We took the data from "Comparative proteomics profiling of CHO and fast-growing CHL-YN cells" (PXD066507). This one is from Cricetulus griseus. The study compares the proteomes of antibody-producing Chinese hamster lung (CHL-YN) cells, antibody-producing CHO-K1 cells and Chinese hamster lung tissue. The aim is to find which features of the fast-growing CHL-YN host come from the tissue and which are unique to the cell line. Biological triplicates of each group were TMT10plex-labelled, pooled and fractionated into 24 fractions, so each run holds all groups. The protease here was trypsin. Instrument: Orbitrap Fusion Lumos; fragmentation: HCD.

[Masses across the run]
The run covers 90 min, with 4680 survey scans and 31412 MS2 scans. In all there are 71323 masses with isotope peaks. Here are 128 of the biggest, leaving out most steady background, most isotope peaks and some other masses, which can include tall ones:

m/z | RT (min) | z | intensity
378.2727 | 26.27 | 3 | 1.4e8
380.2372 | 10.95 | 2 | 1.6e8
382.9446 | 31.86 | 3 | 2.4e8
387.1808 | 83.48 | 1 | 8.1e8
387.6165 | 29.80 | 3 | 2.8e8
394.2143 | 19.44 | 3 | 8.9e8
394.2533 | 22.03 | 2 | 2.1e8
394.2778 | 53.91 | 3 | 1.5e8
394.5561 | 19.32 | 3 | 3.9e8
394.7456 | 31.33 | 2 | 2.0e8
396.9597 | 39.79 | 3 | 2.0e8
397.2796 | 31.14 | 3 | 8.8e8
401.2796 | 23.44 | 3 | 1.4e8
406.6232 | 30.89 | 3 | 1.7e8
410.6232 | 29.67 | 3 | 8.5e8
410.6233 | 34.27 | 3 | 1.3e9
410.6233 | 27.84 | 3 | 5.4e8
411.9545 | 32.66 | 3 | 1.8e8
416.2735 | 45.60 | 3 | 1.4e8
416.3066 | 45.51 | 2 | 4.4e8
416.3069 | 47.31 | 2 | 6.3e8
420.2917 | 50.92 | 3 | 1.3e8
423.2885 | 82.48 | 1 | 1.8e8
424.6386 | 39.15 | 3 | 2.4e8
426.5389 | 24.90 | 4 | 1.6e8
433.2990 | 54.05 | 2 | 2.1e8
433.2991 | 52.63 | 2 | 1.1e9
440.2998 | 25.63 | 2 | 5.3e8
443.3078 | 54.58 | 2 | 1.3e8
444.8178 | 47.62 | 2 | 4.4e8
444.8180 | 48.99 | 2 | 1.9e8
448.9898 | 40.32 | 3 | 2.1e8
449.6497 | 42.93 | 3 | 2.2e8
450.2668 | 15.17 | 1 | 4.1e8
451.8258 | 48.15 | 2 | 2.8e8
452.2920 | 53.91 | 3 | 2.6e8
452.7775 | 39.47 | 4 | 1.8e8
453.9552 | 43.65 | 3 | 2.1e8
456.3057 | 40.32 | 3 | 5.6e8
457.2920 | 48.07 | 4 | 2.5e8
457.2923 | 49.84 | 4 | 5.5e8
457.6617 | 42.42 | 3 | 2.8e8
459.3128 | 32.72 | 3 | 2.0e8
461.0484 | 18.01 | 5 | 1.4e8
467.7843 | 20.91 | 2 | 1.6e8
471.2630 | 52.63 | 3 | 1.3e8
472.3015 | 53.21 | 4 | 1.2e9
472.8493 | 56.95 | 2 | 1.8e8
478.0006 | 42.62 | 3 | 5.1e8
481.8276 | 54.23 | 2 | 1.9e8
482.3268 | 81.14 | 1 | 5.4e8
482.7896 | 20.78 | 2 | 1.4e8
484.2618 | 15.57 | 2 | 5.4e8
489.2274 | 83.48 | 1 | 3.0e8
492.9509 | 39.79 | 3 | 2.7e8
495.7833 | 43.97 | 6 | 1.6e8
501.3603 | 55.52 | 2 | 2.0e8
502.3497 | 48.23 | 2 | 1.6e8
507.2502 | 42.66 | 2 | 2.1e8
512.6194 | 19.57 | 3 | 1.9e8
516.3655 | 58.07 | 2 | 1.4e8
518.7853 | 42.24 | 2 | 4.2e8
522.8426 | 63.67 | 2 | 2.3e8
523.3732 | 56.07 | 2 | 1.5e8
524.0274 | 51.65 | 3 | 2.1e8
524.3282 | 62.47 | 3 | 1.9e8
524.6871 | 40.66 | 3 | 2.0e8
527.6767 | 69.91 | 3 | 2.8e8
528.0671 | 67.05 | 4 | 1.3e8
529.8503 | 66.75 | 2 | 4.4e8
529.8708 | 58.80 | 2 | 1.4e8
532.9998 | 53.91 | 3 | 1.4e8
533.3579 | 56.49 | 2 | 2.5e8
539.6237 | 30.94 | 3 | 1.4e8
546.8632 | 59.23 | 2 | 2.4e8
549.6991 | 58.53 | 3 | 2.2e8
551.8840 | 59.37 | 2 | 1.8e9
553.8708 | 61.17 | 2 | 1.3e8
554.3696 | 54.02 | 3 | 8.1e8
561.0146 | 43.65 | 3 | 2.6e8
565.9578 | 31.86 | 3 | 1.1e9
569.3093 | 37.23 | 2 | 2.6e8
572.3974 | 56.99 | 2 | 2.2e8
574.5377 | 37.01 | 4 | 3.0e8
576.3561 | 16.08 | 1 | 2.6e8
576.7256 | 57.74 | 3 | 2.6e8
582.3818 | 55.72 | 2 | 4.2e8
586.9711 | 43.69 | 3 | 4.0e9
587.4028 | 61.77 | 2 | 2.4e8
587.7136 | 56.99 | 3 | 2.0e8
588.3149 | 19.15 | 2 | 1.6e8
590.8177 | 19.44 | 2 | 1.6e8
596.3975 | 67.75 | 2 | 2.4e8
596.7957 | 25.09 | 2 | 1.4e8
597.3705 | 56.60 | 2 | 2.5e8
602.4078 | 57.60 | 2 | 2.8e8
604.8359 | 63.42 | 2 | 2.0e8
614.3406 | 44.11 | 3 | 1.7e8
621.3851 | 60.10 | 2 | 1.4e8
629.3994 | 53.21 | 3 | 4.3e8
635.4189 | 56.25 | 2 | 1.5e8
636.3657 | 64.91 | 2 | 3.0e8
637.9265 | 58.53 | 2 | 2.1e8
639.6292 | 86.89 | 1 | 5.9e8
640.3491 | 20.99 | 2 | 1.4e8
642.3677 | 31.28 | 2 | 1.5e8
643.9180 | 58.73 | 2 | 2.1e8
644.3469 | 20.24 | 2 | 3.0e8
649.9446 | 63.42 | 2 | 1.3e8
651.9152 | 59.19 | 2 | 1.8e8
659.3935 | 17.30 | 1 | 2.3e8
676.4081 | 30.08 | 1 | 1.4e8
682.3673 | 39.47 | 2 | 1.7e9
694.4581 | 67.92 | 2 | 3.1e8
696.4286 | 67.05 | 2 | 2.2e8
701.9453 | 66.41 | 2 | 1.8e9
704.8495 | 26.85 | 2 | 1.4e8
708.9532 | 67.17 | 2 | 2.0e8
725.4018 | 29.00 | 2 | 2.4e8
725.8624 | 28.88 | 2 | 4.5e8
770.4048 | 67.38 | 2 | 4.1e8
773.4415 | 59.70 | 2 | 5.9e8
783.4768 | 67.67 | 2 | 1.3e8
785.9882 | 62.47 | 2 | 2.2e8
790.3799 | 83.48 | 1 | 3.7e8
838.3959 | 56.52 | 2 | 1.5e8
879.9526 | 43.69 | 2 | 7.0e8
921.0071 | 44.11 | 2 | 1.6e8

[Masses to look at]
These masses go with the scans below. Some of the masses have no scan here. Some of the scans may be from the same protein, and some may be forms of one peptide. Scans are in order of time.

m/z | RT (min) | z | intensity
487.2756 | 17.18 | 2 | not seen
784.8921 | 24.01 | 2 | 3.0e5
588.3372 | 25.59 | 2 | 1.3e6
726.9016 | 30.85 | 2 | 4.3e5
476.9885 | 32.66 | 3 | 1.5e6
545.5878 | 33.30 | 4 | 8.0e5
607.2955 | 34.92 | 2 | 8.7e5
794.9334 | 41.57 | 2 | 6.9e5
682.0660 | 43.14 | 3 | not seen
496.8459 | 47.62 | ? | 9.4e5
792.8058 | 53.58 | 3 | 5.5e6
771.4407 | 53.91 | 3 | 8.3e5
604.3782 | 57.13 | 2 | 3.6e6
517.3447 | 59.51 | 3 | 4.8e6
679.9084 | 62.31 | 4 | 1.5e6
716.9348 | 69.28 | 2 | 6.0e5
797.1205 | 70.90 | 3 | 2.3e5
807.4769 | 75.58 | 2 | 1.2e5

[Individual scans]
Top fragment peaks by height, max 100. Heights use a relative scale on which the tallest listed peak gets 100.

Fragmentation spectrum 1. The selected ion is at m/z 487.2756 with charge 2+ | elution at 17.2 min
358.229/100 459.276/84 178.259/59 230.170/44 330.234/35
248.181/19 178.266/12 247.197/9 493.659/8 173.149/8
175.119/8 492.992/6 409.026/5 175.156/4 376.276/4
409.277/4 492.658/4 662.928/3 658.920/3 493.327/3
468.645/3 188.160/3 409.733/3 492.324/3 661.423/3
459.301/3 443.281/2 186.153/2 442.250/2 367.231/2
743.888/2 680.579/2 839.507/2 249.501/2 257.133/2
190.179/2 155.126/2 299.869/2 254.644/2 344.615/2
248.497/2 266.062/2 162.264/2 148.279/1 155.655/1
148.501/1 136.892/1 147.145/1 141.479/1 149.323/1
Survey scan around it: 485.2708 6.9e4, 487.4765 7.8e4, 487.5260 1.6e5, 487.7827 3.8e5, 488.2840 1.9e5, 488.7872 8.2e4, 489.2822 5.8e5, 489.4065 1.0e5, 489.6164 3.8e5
Peak labels: none made
Proposed peptide: none found

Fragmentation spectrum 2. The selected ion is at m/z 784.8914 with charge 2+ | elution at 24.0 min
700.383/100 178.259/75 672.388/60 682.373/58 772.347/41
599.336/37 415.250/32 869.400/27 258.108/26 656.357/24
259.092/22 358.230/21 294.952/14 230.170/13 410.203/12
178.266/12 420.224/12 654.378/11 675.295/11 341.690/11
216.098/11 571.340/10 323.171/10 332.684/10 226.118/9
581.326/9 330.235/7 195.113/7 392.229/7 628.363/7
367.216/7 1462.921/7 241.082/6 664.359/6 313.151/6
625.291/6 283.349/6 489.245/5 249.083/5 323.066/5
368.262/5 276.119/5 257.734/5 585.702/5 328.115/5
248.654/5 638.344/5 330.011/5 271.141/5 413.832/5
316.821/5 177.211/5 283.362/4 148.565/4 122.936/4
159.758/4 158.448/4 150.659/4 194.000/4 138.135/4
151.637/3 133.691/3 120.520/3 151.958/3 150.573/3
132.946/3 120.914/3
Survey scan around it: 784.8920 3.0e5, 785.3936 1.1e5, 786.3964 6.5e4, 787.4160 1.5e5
Peak labels: 276.119 is y2 +QE, 675.295 is y6, 772.347 is y7 +P, 869.400 is y8 +P, 358.230 is b1 +(tmt)-Q, 415.250 is b2 +G, 599.336 is b4 +PS, 700.383 is b5 +T, 258.108 is y2-H2O, 259.092 is y2-NH3, 581.326 is b4-H2O, 682.373 is b5-H2O, 330.235 is a1, 571.340 is a4, 672.388 is a5, 195.113 is int(PP), 216.098 is int(QS), 226.118 is int(PQ), 313.151 is int(PQS), 323.171 is int(PPQ), 410.203 is int(PPQS), 420.224 is int(PPPQ), 625.291 is int(PPQSSQ), 230.170 is intact tag
Proposed peptide: (tmt)-QGPSTPPPQSSQE
Certainty: 0.99
Competing matches: n/a
Source protein: E3 ubiquitin-protein ligase MARCHF6 (Marchf6, A0A9J7JFY0)

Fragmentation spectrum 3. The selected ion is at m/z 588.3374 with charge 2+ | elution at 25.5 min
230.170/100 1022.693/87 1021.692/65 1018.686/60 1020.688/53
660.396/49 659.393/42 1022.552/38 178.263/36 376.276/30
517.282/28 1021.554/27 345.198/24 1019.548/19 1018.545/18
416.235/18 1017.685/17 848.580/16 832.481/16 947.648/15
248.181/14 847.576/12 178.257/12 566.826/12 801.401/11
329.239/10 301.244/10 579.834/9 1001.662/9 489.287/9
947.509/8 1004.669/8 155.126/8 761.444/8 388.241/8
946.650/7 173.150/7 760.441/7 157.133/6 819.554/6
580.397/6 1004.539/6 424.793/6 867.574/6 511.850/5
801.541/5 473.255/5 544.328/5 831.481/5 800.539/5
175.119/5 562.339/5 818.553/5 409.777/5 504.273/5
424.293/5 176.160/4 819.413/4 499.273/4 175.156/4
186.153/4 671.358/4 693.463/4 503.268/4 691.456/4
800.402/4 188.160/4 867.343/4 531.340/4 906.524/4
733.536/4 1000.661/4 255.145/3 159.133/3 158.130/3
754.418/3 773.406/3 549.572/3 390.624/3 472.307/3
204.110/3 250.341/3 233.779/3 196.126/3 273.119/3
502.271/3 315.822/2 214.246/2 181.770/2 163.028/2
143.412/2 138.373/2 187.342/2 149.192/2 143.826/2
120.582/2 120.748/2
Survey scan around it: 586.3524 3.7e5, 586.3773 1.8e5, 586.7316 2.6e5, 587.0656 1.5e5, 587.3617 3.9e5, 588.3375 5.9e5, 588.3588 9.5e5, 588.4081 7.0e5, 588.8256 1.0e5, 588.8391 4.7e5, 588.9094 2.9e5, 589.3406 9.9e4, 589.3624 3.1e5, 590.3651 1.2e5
Peak labels: 376.276 is y1 +K(tmt), 562.339 is y3 +GE, 659.393 is y4 +P, 760.441 is y5 +T, 831.481 is y6 +A, 345.198 is b1 +(tmt)-D, 416.235 is b2 +A, 517.282 is b3 +T, 671.358 is b5 +PG, 800.402 is b6 +E, 544.328 is y3-H2O, 499.273 is b3-H2O, 388.241 is a2, 489.287 is a3, 230.170 is intact tag
Proposed peptide: (tmt)-DATPGEK(tmt)
Certainty: 0.99
Competing matches: n/a
Source protein: DNA excision repair protein ERCC-6-like (Ercc6l, G3I0H1)

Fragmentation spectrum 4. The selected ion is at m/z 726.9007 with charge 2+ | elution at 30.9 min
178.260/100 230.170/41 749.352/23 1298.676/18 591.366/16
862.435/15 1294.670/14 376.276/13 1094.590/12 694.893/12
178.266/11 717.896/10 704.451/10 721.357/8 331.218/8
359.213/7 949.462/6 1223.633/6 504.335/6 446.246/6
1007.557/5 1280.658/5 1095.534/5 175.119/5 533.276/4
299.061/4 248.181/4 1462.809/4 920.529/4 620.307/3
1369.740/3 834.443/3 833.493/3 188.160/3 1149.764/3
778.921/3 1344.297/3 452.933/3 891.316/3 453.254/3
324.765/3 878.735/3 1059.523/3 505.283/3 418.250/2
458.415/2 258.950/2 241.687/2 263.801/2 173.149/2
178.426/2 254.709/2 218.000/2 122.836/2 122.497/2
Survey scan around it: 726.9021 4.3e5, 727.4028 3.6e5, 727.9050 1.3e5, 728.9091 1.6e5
Peak labels: 376.276 is y1 +K(tmt), 504.335 is y2 +Q, 591.366 is y3 +S, 704.451 is y4 +I, 833.493 is y5 +E, 920.529 is y6 +S, 1007.557 is y7 +S, 1094.590 is y8 +S, 359.213 is b1 +(tmt)-E, 446.246 is b2 +S, 533.276 is b3 +S, 620.307 is b4 +S, 749.352 is b5 +E, 862.435 is b6 +I, 949.462 is b7 +S, 1059.523 is b8-H2O, 331.218 is a1, 418.250 is a2, 505.283 is a3, 721.357 is a5, 834.443 is a6, 717.896 is precursor-H2O++, 230.170 is intact tag
Proposed peptide: (tmt)-ESSSEISQK(tmt)
Certainty: 0.99
Competing matches: n/a
Source protein: Lysine-specific demethylase 7A (Kdm7a, A0A8C2LPQ1)

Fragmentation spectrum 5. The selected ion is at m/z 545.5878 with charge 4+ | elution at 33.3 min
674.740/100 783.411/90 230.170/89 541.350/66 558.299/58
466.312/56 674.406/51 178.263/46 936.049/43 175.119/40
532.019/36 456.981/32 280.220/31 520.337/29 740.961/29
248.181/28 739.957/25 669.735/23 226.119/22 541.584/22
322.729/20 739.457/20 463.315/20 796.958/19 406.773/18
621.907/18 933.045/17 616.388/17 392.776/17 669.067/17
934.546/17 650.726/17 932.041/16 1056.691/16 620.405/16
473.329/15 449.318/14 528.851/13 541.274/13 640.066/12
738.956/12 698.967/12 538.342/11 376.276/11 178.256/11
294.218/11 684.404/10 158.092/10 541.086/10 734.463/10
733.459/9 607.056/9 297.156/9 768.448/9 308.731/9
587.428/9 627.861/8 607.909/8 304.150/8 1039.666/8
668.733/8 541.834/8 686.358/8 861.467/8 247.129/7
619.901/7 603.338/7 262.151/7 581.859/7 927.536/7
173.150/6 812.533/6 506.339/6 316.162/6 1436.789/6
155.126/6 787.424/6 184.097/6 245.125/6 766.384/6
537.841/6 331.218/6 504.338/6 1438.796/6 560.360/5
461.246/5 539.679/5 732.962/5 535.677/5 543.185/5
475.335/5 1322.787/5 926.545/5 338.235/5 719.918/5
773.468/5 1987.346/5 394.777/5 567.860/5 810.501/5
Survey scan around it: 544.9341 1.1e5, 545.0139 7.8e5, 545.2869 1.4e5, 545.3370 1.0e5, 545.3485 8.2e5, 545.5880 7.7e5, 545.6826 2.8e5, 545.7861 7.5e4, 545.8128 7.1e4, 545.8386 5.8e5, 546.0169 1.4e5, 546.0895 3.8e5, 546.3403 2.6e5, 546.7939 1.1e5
Peak labels: 175.119 is y1 +R, 262.151 is y2 +S, 461.246 is y4 +QA, 558.299 is y5 +P, 686.358 is y6 +Q, 783.411 is y7 +P, 627.861 is y9++ +NK(tmt), 684.404 is y10++ +L, 719.918 is y11++ +A, 768.448 is y12++ +P, 796.958 is y13++ +G, 587.428 is b1 +(tmt)-K(tmt), 294.218 is b1++, 322.729 is b2++ +G, 812.533 is b4 +PA, 406.773 is b4++, 463.315 is b5++ +L, 1039.666 is b6 +N, 520.337 is b6++, 698.967 is b7++ +K(tmt), 466.312 is b7+++, 541.350 is b9+++ +PQ, 616.388 is b11+++ +PQ, 640.066 is b12+++ +A, 158.092 is y1-NH3, 245.125 is y2-NH3, 316.162 is y3-NH3, 541.274 is y5-NH3, 766.384 is y7-NH3, 541.086 is precursor-H2O++++, 226.119 is int(GPA), 297.156 is int(PQA), 230.170 is intact tag
Proposed peptide: (tmt)-K(tmt)GPALNK(tmt)PQPQASR
Certainty: 0.99
Competing matches: n/a
Source protein: DNA excision repair protein ERCC-6-like (Ercc6l, G3I0H1)

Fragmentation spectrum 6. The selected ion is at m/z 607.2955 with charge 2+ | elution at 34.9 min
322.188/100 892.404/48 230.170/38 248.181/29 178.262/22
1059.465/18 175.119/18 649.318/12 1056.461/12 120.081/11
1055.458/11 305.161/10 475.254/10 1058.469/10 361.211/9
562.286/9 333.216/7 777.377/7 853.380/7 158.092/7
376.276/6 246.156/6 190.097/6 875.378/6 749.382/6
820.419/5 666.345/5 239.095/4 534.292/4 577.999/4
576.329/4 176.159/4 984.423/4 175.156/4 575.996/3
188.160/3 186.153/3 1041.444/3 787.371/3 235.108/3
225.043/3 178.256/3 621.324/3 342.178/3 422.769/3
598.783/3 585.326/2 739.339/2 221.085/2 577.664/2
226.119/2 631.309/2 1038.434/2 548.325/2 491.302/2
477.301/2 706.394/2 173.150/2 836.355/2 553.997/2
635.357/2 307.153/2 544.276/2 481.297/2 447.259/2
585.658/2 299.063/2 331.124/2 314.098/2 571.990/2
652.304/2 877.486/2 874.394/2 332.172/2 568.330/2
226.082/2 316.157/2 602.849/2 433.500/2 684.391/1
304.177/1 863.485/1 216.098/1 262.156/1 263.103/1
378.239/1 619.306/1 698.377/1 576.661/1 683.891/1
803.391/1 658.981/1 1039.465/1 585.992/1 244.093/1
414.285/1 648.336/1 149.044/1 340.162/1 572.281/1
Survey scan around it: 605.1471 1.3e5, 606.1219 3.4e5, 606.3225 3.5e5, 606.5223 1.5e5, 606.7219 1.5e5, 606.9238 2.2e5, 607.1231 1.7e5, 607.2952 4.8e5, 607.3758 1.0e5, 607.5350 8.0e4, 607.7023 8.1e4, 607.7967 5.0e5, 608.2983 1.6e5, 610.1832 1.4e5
Peak labels: 175.119 is y1 +R, 322.188 is y2 +F, 652.304 is y5 +SQD, 739.339 is y6 +S, 853.380 is y7 +N, 361.211 is b1 +(tmt)-M, 475.254 is b2 +N, 562.286 is b3 +S, 649.318 is b4 +S, 777.377 is b5 +Q, 892.404 is b6 +D, 1039.465 is b7 +F, 158.092 is y1-NH3, 304.177 is y2-H2O, 305.161 is y2-NH3, 836.355 is y7-NH3, 544.276 is b3-H2O, 631.309 is b4-H2O, 874.394 is b6-H2O, 875.378 is b6-NH3, 333.216 is a1, 447.259 is a2, 534.292 is a3, 621.324 is a4, 749.382 is a5, 598.783 is precursor-NH3++, 216.098 is int(SQ), 235.108 is int(DF-CO), 244.093 is int(QD), 263.103 is int(DF), 331.124 is int(SQD), 120.081 is imm. F, 230.170 is intact tag
Proposed peptide: (tmt)-MNSSQDFR
Certainty: 0.99
Competing matches: n/a
Source protein: CCAAT/enhancer binding protein zeta, opposite strand (Cebpzos, G3HX94)

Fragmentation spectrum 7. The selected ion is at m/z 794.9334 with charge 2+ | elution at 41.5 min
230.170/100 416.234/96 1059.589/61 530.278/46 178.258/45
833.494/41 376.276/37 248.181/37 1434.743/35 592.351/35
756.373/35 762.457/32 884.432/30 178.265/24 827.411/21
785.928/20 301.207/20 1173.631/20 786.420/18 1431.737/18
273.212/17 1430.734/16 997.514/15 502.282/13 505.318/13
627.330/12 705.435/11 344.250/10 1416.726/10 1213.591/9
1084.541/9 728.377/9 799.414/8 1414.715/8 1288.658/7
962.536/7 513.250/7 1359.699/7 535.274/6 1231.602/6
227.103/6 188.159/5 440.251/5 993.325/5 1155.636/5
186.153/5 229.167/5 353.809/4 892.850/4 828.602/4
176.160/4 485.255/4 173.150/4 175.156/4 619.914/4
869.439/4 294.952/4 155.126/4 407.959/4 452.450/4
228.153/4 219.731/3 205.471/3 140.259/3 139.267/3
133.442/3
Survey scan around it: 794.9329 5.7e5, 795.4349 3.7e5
Peak labels: 376.276 is y1 +K(tmt), 505.318 is y2 +E, 592.351 is y3 +S, 705.435 is y4 +L, 762.457 is y5 +G, 833.494 is y6 +A, 962.536 is y7 +E, 1059.589 is y8 +P, 1173.631 is y9 +N, 1288.658 is y10 +D, 301.207 is b1 +(tmt)-A, 416.234 is b2 +D, 530.278 is b3 +N, 627.330 is b4 +P, 756.373 is b5 +E, 827.411 is b6 +A, 884.432 is b7 +G, 997.514 is b8 +L, 1084.541 is b9 +S, 1213.591 is b10 +E, 513.250 is b3-NH3, 273.212 is a1, 502.282 is a3, 728.377 is a5, 799.414 is a6, 785.928 is precursor-H2O++, 786.420 is precursor-NH3++, 227.103 is int(PE), 230.170 is intact tag
Proposed peptide: (tmt)-ADNPEAGLSEK(tmt)
Certainty: 0.99
Competing matches: n/a
Source protein: DNA excision repair protein ERCC-6-like (Ercc6l, G3I0H1)

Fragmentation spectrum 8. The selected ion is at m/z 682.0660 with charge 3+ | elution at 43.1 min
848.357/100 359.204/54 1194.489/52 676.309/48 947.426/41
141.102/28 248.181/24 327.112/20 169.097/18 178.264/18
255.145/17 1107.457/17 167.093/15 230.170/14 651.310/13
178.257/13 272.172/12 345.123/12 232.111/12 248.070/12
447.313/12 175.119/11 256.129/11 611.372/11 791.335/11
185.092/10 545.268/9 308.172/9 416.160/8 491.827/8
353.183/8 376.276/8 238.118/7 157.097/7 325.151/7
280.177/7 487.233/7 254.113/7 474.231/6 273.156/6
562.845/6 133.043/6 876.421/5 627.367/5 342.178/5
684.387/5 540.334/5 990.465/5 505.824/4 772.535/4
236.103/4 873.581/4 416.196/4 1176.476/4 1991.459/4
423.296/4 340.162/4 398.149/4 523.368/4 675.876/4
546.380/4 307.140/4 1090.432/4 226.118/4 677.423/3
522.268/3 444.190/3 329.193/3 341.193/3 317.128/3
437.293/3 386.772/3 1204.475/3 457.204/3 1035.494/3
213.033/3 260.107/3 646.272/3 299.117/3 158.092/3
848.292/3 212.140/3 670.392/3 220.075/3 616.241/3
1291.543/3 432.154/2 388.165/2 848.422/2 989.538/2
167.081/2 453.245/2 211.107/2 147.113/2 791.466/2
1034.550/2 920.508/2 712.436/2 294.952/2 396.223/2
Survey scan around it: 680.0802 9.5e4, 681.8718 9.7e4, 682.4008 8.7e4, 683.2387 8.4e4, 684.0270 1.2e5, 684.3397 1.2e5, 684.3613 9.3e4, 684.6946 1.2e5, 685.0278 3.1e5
Peak labels: none made
Proposed peptide: no reliable match

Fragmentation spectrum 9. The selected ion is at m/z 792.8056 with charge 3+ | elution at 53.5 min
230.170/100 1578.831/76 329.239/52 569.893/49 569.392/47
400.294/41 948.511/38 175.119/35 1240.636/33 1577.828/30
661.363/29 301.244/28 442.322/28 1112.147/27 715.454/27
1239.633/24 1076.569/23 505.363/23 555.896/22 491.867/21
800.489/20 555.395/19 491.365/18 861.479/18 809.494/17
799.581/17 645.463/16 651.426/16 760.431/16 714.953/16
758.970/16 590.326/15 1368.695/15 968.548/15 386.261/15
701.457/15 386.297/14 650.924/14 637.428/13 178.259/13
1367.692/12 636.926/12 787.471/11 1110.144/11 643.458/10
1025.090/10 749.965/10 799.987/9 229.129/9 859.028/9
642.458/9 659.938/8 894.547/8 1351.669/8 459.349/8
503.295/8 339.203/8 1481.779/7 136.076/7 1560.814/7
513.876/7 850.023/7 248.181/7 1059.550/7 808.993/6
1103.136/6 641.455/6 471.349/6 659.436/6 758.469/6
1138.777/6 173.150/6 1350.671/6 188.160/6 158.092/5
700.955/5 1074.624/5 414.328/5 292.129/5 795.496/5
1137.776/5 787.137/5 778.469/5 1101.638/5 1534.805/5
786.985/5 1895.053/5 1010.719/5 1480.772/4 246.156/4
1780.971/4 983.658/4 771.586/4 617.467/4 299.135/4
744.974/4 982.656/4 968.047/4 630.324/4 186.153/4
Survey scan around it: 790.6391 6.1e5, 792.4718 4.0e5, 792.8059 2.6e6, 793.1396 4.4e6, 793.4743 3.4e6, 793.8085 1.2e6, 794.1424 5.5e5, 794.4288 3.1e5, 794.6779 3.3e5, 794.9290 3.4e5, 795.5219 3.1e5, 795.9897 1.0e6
Peak labels: 175.119 is y1 +R, 246.156 is y2 +A, 503.295 is y5 +GTV, 590.326 is y6 +S, 661.363 is y7 +A, 760.431 is y8 +V, 861.479 is y9 +T, 948.511 is y10 +S, 1076.569 is y11 +Q, 1239.633 is y12 +Y, 1367.692 is y13 +Q, 1480.772 is y14 +L, 1577.828 is y15 +P, 968.047 is y16++ +K(tmt), 329.239 is b1 +(tmt)-V, 442.322 is b2 +I, 799.581 is b3 +K(tmt), 400.294 is b3++, 505.363 is b5++ +PL, 1137.776 is b6 +Q, 569.392 is b6++, 650.924 is b7++ +Y, 714.953 is b8++ +Q, 758.469 is b9++ +S, 808.993 is b10++ +T, 158.092 is y1-NH3, 229.129 is y2-NH3, 1059.550 is y11-NH3, 1350.671 is y13-NH3, 1560.814 is y15-NH3, 799.987 is b10-H2O++, 301.244 is a1, 414.328 is a2, 771.586 is a3, 787.137 is precursor-NH3+++, 292.129 is int(QY), 339.203 is int(PLQ), 471.349 is int(IK(tmt)), 630.324 is int(PLQYQ), 136.076 is imm. Y, 230.170 is intact tag, 569.893 is b6++ isotope, 651.426 is b7++ isotope, 715.454 is b8++ isotope, 787.471 is precursor-NH3+++ isotope, 1138.777 is b6 isotope, 1240.636 is y12 isotope, 1351.669 is y13-NH3 isotope, 1368.695 is y13 isotope, 1481.779 is y14 isotope
Proposed peptide: (tmt)-VIK(tmt)PLQYQSTVASGTVAR
Certainty: 0.99
Competing matches: n/a
Source protein: Nucleolar GTP-binding protein 2 (Gnl2, G3HE17)

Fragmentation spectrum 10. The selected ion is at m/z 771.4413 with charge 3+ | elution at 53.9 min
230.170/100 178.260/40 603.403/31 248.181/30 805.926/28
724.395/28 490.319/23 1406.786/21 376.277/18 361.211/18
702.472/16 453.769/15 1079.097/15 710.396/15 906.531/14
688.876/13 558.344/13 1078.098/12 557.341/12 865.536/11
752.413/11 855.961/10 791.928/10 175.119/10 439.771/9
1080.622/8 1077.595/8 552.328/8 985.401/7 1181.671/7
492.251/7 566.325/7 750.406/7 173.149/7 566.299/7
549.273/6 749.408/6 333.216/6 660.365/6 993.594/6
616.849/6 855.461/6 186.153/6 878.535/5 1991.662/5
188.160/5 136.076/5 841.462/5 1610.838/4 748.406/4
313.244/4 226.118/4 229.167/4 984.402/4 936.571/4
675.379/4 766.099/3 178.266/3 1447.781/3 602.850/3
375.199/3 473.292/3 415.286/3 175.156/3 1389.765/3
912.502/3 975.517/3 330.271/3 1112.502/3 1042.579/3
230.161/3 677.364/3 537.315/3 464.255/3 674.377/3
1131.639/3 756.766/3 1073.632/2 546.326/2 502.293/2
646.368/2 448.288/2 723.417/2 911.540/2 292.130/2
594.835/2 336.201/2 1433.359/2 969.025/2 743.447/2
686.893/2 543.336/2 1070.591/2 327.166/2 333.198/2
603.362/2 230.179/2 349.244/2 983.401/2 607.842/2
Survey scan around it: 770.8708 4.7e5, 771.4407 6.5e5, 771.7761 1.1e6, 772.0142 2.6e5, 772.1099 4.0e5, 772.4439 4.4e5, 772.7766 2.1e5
Peak labels: 376.277 is y1 +K(tmt), 490.319 is y2 +N, 603.403 is y3 +L, 702.472 is y4 +V, 865.536 is y5 +Y, 936.571 is y6 +A, 993.594 is y7 +G, 1080.622 is y8 +S, 1181.671 is y9 +T, 1406.786 is y11 +PQ, 361.211 is b1 +(tmt)-M, 492.251 is b2 +M, 549.273 is b3 +G, 906.531 is b4 +K(tmt), 453.769 is b4++, 502.293 is b5++ +P, 1131.639 is b6 +Q, 566.325 is b6++, 616.849 is b7++ +T, 660.365 is b8++ +S, 688.876 is b9++ +G, 1447.781 is b10 +A, 724.395 is b10++, 1610.838 is b11 +Y, 805.926 is b11++, 855.461 is b12++ +V, 969.025 is b14++ +LN, 473.292 is y2-NH3, 646.368 is y10-H2O++, 1389.765 is y11-NH3, 607.842 is b7-H2O++, 333.216 is a1, 464.255 is a2, 878.535 is a4, 226.118 is int(PQ), 292.130 is int(GAY), 327.166 is int(PQT), 415.286 is int(GK(tmt)), 546.326 is int(MGK(tmt)), 136.076 is imm. Y, 230.170 is intact tag, 855.961 is b12++ isotope
Proposed peptide: (tmt)-MMGK(tmt)PQTSGAYVLNK(tmt)
Certainty: 0.99
Competing matches: n/a
Source protein: RNA-binding protein 27 (Rbm27, A0A9J7FB68)

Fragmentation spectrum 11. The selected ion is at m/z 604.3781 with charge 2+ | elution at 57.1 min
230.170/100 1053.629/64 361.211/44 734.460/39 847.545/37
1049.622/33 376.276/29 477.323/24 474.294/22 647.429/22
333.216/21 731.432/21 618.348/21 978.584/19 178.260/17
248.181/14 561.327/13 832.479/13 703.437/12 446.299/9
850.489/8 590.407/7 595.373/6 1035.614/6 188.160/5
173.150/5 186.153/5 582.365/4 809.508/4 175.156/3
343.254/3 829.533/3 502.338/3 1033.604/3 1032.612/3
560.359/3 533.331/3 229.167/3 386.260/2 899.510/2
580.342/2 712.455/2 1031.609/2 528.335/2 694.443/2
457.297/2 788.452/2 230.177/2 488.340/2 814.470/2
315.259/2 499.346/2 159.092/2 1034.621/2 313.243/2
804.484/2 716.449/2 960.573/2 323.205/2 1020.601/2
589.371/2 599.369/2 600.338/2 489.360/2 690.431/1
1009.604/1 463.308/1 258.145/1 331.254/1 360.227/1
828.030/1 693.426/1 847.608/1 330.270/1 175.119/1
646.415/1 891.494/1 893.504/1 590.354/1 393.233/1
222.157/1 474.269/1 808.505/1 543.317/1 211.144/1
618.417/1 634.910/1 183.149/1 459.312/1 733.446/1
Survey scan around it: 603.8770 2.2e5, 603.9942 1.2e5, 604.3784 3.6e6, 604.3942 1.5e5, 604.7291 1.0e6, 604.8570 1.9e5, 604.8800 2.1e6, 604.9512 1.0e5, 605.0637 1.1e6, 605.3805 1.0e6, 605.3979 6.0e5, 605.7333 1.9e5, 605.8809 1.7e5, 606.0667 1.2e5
Peak labels: 376.276 is y1 +K(tmt), 477.323 is y2 +T, 590.407 is y3 +L, 647.429 is y4 +G, 734.460 is y5 +S, 847.545 is y6 +L, 361.211 is b1 +(tmt)-M, 474.294 is b2 +L, 561.327 is b3 +S, 618.348 is b4 +G, 731.432 is b5 +L, 832.479 is b6 +T, 459.312 is y2-H2O, 716.449 is y5-H2O, 829.533 is y6-H2O, 543.317 is b3-H2O, 600.338 is b4-H2O, 814.470 is b6-H2O, 333.216 is a1, 446.299 is a2, 533.331 is a3, 590.354 is a4, 703.437 is a5, 804.484 is a6, 595.373 is precursor-H2O++, 258.145 is int(LSG), 230.170 is intact tag
Proposed peptide: (tmt)-MLSGLTK(tmt)
Certainty: 0.99
Competing matches: n/a
Source protein: Condensin complex subunit 2 (Ncaph, A0A9J7JTW2)

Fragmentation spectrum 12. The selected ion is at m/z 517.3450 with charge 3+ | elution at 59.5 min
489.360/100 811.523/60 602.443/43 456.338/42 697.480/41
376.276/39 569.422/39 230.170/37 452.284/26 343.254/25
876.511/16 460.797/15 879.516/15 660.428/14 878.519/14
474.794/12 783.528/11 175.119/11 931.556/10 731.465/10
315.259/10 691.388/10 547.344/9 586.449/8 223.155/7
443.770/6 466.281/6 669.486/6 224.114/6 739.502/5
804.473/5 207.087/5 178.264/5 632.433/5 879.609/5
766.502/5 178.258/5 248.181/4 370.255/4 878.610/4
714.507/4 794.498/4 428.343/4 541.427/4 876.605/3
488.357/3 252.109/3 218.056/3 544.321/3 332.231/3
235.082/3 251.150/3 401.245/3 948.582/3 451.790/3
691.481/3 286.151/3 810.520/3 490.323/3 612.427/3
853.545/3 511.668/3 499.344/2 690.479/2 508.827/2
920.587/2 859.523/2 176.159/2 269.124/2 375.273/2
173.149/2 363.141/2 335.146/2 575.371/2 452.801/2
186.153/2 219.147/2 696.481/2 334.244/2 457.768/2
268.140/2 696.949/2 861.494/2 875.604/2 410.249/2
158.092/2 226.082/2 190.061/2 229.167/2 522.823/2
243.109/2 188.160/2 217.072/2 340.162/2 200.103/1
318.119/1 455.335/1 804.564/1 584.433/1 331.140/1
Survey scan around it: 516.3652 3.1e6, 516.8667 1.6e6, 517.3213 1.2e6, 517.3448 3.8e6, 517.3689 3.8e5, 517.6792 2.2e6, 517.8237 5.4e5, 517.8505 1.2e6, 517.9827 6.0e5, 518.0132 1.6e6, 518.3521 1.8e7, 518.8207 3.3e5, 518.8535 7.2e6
Peak labels: 376.276 is y1 +K(tmt), 489.360 is y2 +L, 602.443 is y3 +I, 739.502 is y4 +H, 370.255 is y4++, 853.545 is y5 +N, 343.254 is b1 +(tmt)-L, 456.338 is b2 +L, 569.422 is b3 +L, 697.480 is b4 +Q, 811.523 is b5 +N, 948.582 is b6 +H, 474.794 is b6++, 584.433 is y3-H2O, 794.498 is b5-NH3, 931.556 is b6-NH3, 466.281 is b6-NH3++, 522.823 is b7-NH3++, 315.259 is a1, 428.343 is a2, 541.427 is a3, 669.486 is a4, 783.528 is a5, 920.587 is a6, 511.668 is precursor-NH3+++, 223.155 is int(HI-CO), 224.114 is int(NH-CO), 243.109 is int(QN), 251.150 is int(HI), 252.109 is int(NH), 230.170 is intact tag
Proposed peptide: (tmt)-LLLQNHILK(tmt)
Certainty: 0.99
Competing matches: n/a
Source protein: Periostin (Postn, A0A061IL27)

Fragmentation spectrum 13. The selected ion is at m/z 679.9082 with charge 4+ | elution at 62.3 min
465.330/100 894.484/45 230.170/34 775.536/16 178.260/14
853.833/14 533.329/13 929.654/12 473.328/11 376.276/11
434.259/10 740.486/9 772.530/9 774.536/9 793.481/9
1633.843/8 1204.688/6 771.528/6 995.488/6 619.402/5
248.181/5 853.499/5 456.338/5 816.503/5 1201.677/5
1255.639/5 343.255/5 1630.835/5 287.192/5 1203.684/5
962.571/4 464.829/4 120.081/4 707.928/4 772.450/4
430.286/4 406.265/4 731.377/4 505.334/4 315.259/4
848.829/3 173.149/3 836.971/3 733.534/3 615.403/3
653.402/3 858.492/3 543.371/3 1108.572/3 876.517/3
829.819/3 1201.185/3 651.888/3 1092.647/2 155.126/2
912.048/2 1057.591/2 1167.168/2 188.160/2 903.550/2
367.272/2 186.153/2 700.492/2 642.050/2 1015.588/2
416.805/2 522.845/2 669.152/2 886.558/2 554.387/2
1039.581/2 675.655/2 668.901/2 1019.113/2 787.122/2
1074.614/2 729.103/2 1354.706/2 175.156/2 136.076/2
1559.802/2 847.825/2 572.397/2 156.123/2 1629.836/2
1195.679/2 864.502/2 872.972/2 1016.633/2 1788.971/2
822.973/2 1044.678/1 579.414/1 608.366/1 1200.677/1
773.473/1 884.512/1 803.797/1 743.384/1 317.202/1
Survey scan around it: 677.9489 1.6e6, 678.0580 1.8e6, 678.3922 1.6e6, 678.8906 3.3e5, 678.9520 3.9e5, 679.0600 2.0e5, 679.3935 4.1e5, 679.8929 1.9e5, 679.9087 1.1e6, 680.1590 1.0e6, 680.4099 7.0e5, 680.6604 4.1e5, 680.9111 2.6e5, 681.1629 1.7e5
Peak labels: 376.276 is y1 +K(tmt), 733.534 is y2 +K(tmt), 367.272 is y2++, 416.805 is y3++ +V, 929.654 is y4 +P, 465.330 is y4++, 1044.678 is y5 +D, 522.845 is y5++, 651.888 is y7++ +EE, 912.048 is y9++ +YK(tmt), 608.366 is y9+++, 962.571 is y10++ +T, 642.050 is y10+++, 1019.113 is y11++ +I, 1092.647 is y12++ +F, 287.192 is b1 +(tmt)-G, 434.259 is b2 +F, 533.329 is b3 +V, 793.481 is b5 +FI, 1057.591 is b7 +TY, 707.928 is b8++ +K(tmt), 772.450 is b9++ +E, 836.971 is b10++ +E, 894.484 is b11++ +D, 876.517 is b6-H2O, 1039.581 is b7-H2O, 406.265 is a2, 505.334 is a3, 675.655 is precursor-NH3++++, 554.387 is int(PVK(tmt)), 731.377 is int(K(tmt)EED), 120.081 is imm. F, 136.076 is imm. Y, 230.170 is intact tag
Proposed peptide: (tmt)-GFVFITYK(tmt)EEDPVK(tmt)K(tmt)
Certainty: 0.99
Competing matches: n/a
Source protein: Heterogeneous nuclear ribonucleoprotein A/B (Hnrnpab, A0A8C2LKX7)

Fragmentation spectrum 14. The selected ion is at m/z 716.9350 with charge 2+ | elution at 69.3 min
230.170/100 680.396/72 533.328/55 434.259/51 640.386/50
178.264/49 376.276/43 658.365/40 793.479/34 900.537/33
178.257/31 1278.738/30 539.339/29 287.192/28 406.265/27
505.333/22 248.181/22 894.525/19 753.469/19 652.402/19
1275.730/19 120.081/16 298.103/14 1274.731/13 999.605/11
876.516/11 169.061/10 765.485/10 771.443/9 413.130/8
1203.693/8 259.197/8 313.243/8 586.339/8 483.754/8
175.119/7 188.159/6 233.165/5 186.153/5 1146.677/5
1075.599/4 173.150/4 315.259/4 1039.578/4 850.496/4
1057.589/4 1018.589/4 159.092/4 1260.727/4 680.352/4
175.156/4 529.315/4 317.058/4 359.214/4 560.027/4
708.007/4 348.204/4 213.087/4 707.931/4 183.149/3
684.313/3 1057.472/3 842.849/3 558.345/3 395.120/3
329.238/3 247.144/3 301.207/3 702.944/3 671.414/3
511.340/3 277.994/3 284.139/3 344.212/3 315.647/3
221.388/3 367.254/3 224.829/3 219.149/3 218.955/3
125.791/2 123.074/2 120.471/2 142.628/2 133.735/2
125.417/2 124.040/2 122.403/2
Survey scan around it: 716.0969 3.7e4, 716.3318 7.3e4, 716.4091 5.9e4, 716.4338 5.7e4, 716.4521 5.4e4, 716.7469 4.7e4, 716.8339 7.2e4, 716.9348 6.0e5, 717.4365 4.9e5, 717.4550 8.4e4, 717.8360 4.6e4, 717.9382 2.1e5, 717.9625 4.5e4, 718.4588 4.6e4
Relative to scan 13, this peptide measures about 1283.75 Da lighter. The peaks in common include scan 13's b1, b2, b3, b5, b7 and y1.
Peak labels: 376.276 is y1 +K(tmt), 539.339 is y2 +Y, 640.386 is y3 +T, 753.469 is y4 +I, 900.537 is y5 +F, 999.605 is y6 +V, 1146.677 is y7 +F, 287.192 is b1 +(tmt)-G, 434.259 is b2 +F, 533.328 is b3 +V, 680.396 is b4 +F, 793.479 is b5 +I, 894.525 is b6 +T, 1057.589 is b7 +Y, 876.516 is b6-H2O, 1039.578 is b7-H2O, 259.197 is a1, 406.265 is a2, 505.333 is a3, 652.402 is a4, 765.485 is a5, 707.931 is precursor-H2O++, 219.149 is int(FV-CO), 247.144 is int(FV), 120.081 is imm. F, 230.170 is intact tag
Proposed peptide: (tmt)-GFVFITYK(tmt)
Certainty: 0.99
Competing matches: n/a
Source protein: Heterogeneous nuclear ribonucleoprotein A/B (Hnrnpab, A0A8C2LKX7)

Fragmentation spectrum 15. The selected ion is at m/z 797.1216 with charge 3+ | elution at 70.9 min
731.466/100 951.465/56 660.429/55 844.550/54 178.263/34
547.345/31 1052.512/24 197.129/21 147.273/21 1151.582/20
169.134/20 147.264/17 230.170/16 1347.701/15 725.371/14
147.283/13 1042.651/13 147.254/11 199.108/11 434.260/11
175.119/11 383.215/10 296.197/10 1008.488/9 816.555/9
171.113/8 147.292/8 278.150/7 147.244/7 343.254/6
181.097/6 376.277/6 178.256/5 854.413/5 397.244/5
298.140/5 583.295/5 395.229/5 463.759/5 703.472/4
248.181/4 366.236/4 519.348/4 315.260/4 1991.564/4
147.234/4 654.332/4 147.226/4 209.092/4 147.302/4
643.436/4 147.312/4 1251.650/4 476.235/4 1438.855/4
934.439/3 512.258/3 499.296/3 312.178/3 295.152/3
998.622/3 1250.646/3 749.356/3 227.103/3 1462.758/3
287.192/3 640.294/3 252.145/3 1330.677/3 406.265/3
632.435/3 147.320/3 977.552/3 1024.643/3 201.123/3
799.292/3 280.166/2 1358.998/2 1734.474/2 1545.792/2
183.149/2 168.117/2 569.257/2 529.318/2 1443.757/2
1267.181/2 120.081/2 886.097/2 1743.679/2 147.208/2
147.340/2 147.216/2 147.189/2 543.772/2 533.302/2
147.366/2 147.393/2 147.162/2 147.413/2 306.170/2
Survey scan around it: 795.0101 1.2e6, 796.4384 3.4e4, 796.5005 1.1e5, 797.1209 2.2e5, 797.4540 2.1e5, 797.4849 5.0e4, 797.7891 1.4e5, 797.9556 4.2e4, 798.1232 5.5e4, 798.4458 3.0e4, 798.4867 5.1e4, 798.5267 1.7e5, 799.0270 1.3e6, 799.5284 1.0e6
Peak labels: 175.119 is y1 +R, 312.178 is y2 +H, 383.215 is y3 +A, 512.258 is y4 +E, 583.295 is y5 +A, 654.332 is y6 +A, 725.371 is y7 +A, 854.413 is y8 +E, 951.465 is y9 +P, 476.235 is y9++, 1052.512 is y10 +T, 1151.582 is y11 +V, 1250.646 is y12 +V, 1347.701 is y13 +P, 1545.792 is y15 +PT, 287.192 is b1 +(tmt)-G, 434.260 is b2 +F, 547.345 is b3 +L, 660.429 is b4 +L, 731.466 is b5 +A, 844.550 is b6 +L, 1042.651 is b8 +PT, 295.152 is y2-NH3, 934.439 is y9-NH3, 1330.677 is y13-NH3, 1024.643 is b8-H2O, 406.265 is a2, 519.348 is a3, 632.435 is a4, 703.472 is a5, 816.555 is a6, 169.134 is int(PV-CO), 171.113 is int(PT-CO), 181.097 is int(PT-H2O), 197.129 is int(PV), 199.108 is int(PT), 201.123 is int(VT), 209.092 is int(PE-H2O), 227.103 is int(PE), 296.197 is int(PVV), 298.140 is int(PEA), 395.229 is int(PTPV), 397.244 is int(TPVV), 569.257 is int(PEAAAE), 120.081 is imm. F, 230.170 is intact tag, 1251.650 is y12 isotope
Proposed peptide: (tmt)-GFLLALPTPVVTPEAAAEAHR
Certainty: 0.99
Competing matches: n/a
Source protein: Phosphatidylinositol 3-kinase regulatory subunit beta-like protein (H671_1g2632, A0A061INF3)

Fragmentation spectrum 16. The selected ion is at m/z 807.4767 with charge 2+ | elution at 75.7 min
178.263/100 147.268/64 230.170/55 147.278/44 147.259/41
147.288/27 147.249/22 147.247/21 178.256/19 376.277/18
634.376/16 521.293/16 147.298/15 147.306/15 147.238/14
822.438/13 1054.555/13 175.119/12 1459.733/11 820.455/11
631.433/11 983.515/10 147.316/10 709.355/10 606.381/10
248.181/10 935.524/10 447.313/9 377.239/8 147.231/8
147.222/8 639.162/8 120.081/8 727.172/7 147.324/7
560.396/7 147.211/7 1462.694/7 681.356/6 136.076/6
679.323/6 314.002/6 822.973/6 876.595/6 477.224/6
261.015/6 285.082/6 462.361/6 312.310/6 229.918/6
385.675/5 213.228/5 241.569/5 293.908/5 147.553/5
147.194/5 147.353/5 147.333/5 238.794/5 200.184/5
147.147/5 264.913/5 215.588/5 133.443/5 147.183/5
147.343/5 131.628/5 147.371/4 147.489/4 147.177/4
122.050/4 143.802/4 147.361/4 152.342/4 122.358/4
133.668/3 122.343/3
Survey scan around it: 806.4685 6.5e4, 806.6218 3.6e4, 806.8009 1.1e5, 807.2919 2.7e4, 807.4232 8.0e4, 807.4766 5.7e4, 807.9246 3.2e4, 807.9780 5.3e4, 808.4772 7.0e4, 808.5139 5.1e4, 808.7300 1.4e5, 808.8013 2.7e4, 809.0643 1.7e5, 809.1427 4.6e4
Peak labels: 376.277 is y1 +K(tmt), 447.313 is y2 +A, 560.396 is y3 +I, 631.433 is y4 +A, 377.239 is b1 +(tmt)-F, 521.293 is b3 +SG, 634.376 is b4 +I, 820.455 is b5 +W, 983.515 is b6 +Y, 1054.555 is b7 +A, 606.381 is a4, 120.081 is imm. F, 136.076 is imm. Y, 230.170 is intact tag
Proposed peptide: (tmt)-FSGIWYAIAK(tmt)
Certainty: 0.90
Competing matches: n/a
Source protein: Retinol-binding protein 4 (I79_006982, G3H9B5)

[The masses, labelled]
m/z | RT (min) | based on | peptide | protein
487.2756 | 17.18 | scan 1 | not assigned | -
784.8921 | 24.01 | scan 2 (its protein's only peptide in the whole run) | (tmt)-QGPSTPPPQSSQE | Marchf6 (rests on one peptide)
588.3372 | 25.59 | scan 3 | (tmt)-DATPGEK(tmt) | Ercc6l
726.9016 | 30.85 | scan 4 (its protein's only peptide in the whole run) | (tmt)-ESSSEISQK(tmt) | Kdm7a (rests on one peptide)
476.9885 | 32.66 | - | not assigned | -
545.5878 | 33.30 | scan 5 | (tmt)-K(tmt)GPALNK(tmt)PQPQASR | Ercc6l
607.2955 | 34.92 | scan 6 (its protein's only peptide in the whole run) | (tmt)-MNSSQDFR | Cebpzos (rests on one peptide)
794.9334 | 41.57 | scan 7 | (tmt)-ADNPEAGLSEK(tmt) | Ercc6l
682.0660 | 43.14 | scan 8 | not assigned | -
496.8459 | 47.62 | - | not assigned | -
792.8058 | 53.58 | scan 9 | (tmt)-VIK(tmt)PLQYQSTVASGTVAR | Gnl2
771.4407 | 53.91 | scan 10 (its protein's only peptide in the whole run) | (tmt)-MMGK(tmt)PQTSGAYVLNK(tmt) | Rbm27 (rests on one peptide)
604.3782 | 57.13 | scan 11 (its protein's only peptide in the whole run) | (tmt)-MLSGLTK(tmt) | Ncaph (rests on one peptide)
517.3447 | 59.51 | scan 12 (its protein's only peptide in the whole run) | (tmt)-LLLQNHILK(tmt) | Postn (rests on one peptide)
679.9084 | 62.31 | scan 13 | (tmt)-GFVFITYK(tmt)EEDPVK(tmt)K(tmt) | Hnrnpab
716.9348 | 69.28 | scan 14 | (tmt)-GFVFITYK(tmt) | Hnrnpab
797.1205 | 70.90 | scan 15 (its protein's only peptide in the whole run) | (tmt)-GFLLALPTPVVTPEAAAEAHR | Phosphatidylinositol 3-kinase regulatory subunit beta-like protein (A0A061INF3) (rests on one peptide)
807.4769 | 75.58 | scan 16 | (tmt)-FSGIWYAIAK(tmt) | Retinol-binding protein 4 (G3H9B5)

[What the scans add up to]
- Scans 3, 5 and 7: 3 peptides of DNA excision repair protein ERCC-6-like (Ercc6l, G3I0H1). These scans cover residues 305-311, 342-352 and 745-758 of its 1249 residues.
- Scans 13 and 14: 2 peptides of Heterogeneous nuclear ribonucleoprotein A/B (Hnrnpab, A0A8C2LKX7). These scans cover residues 201-215 of its 334 residues.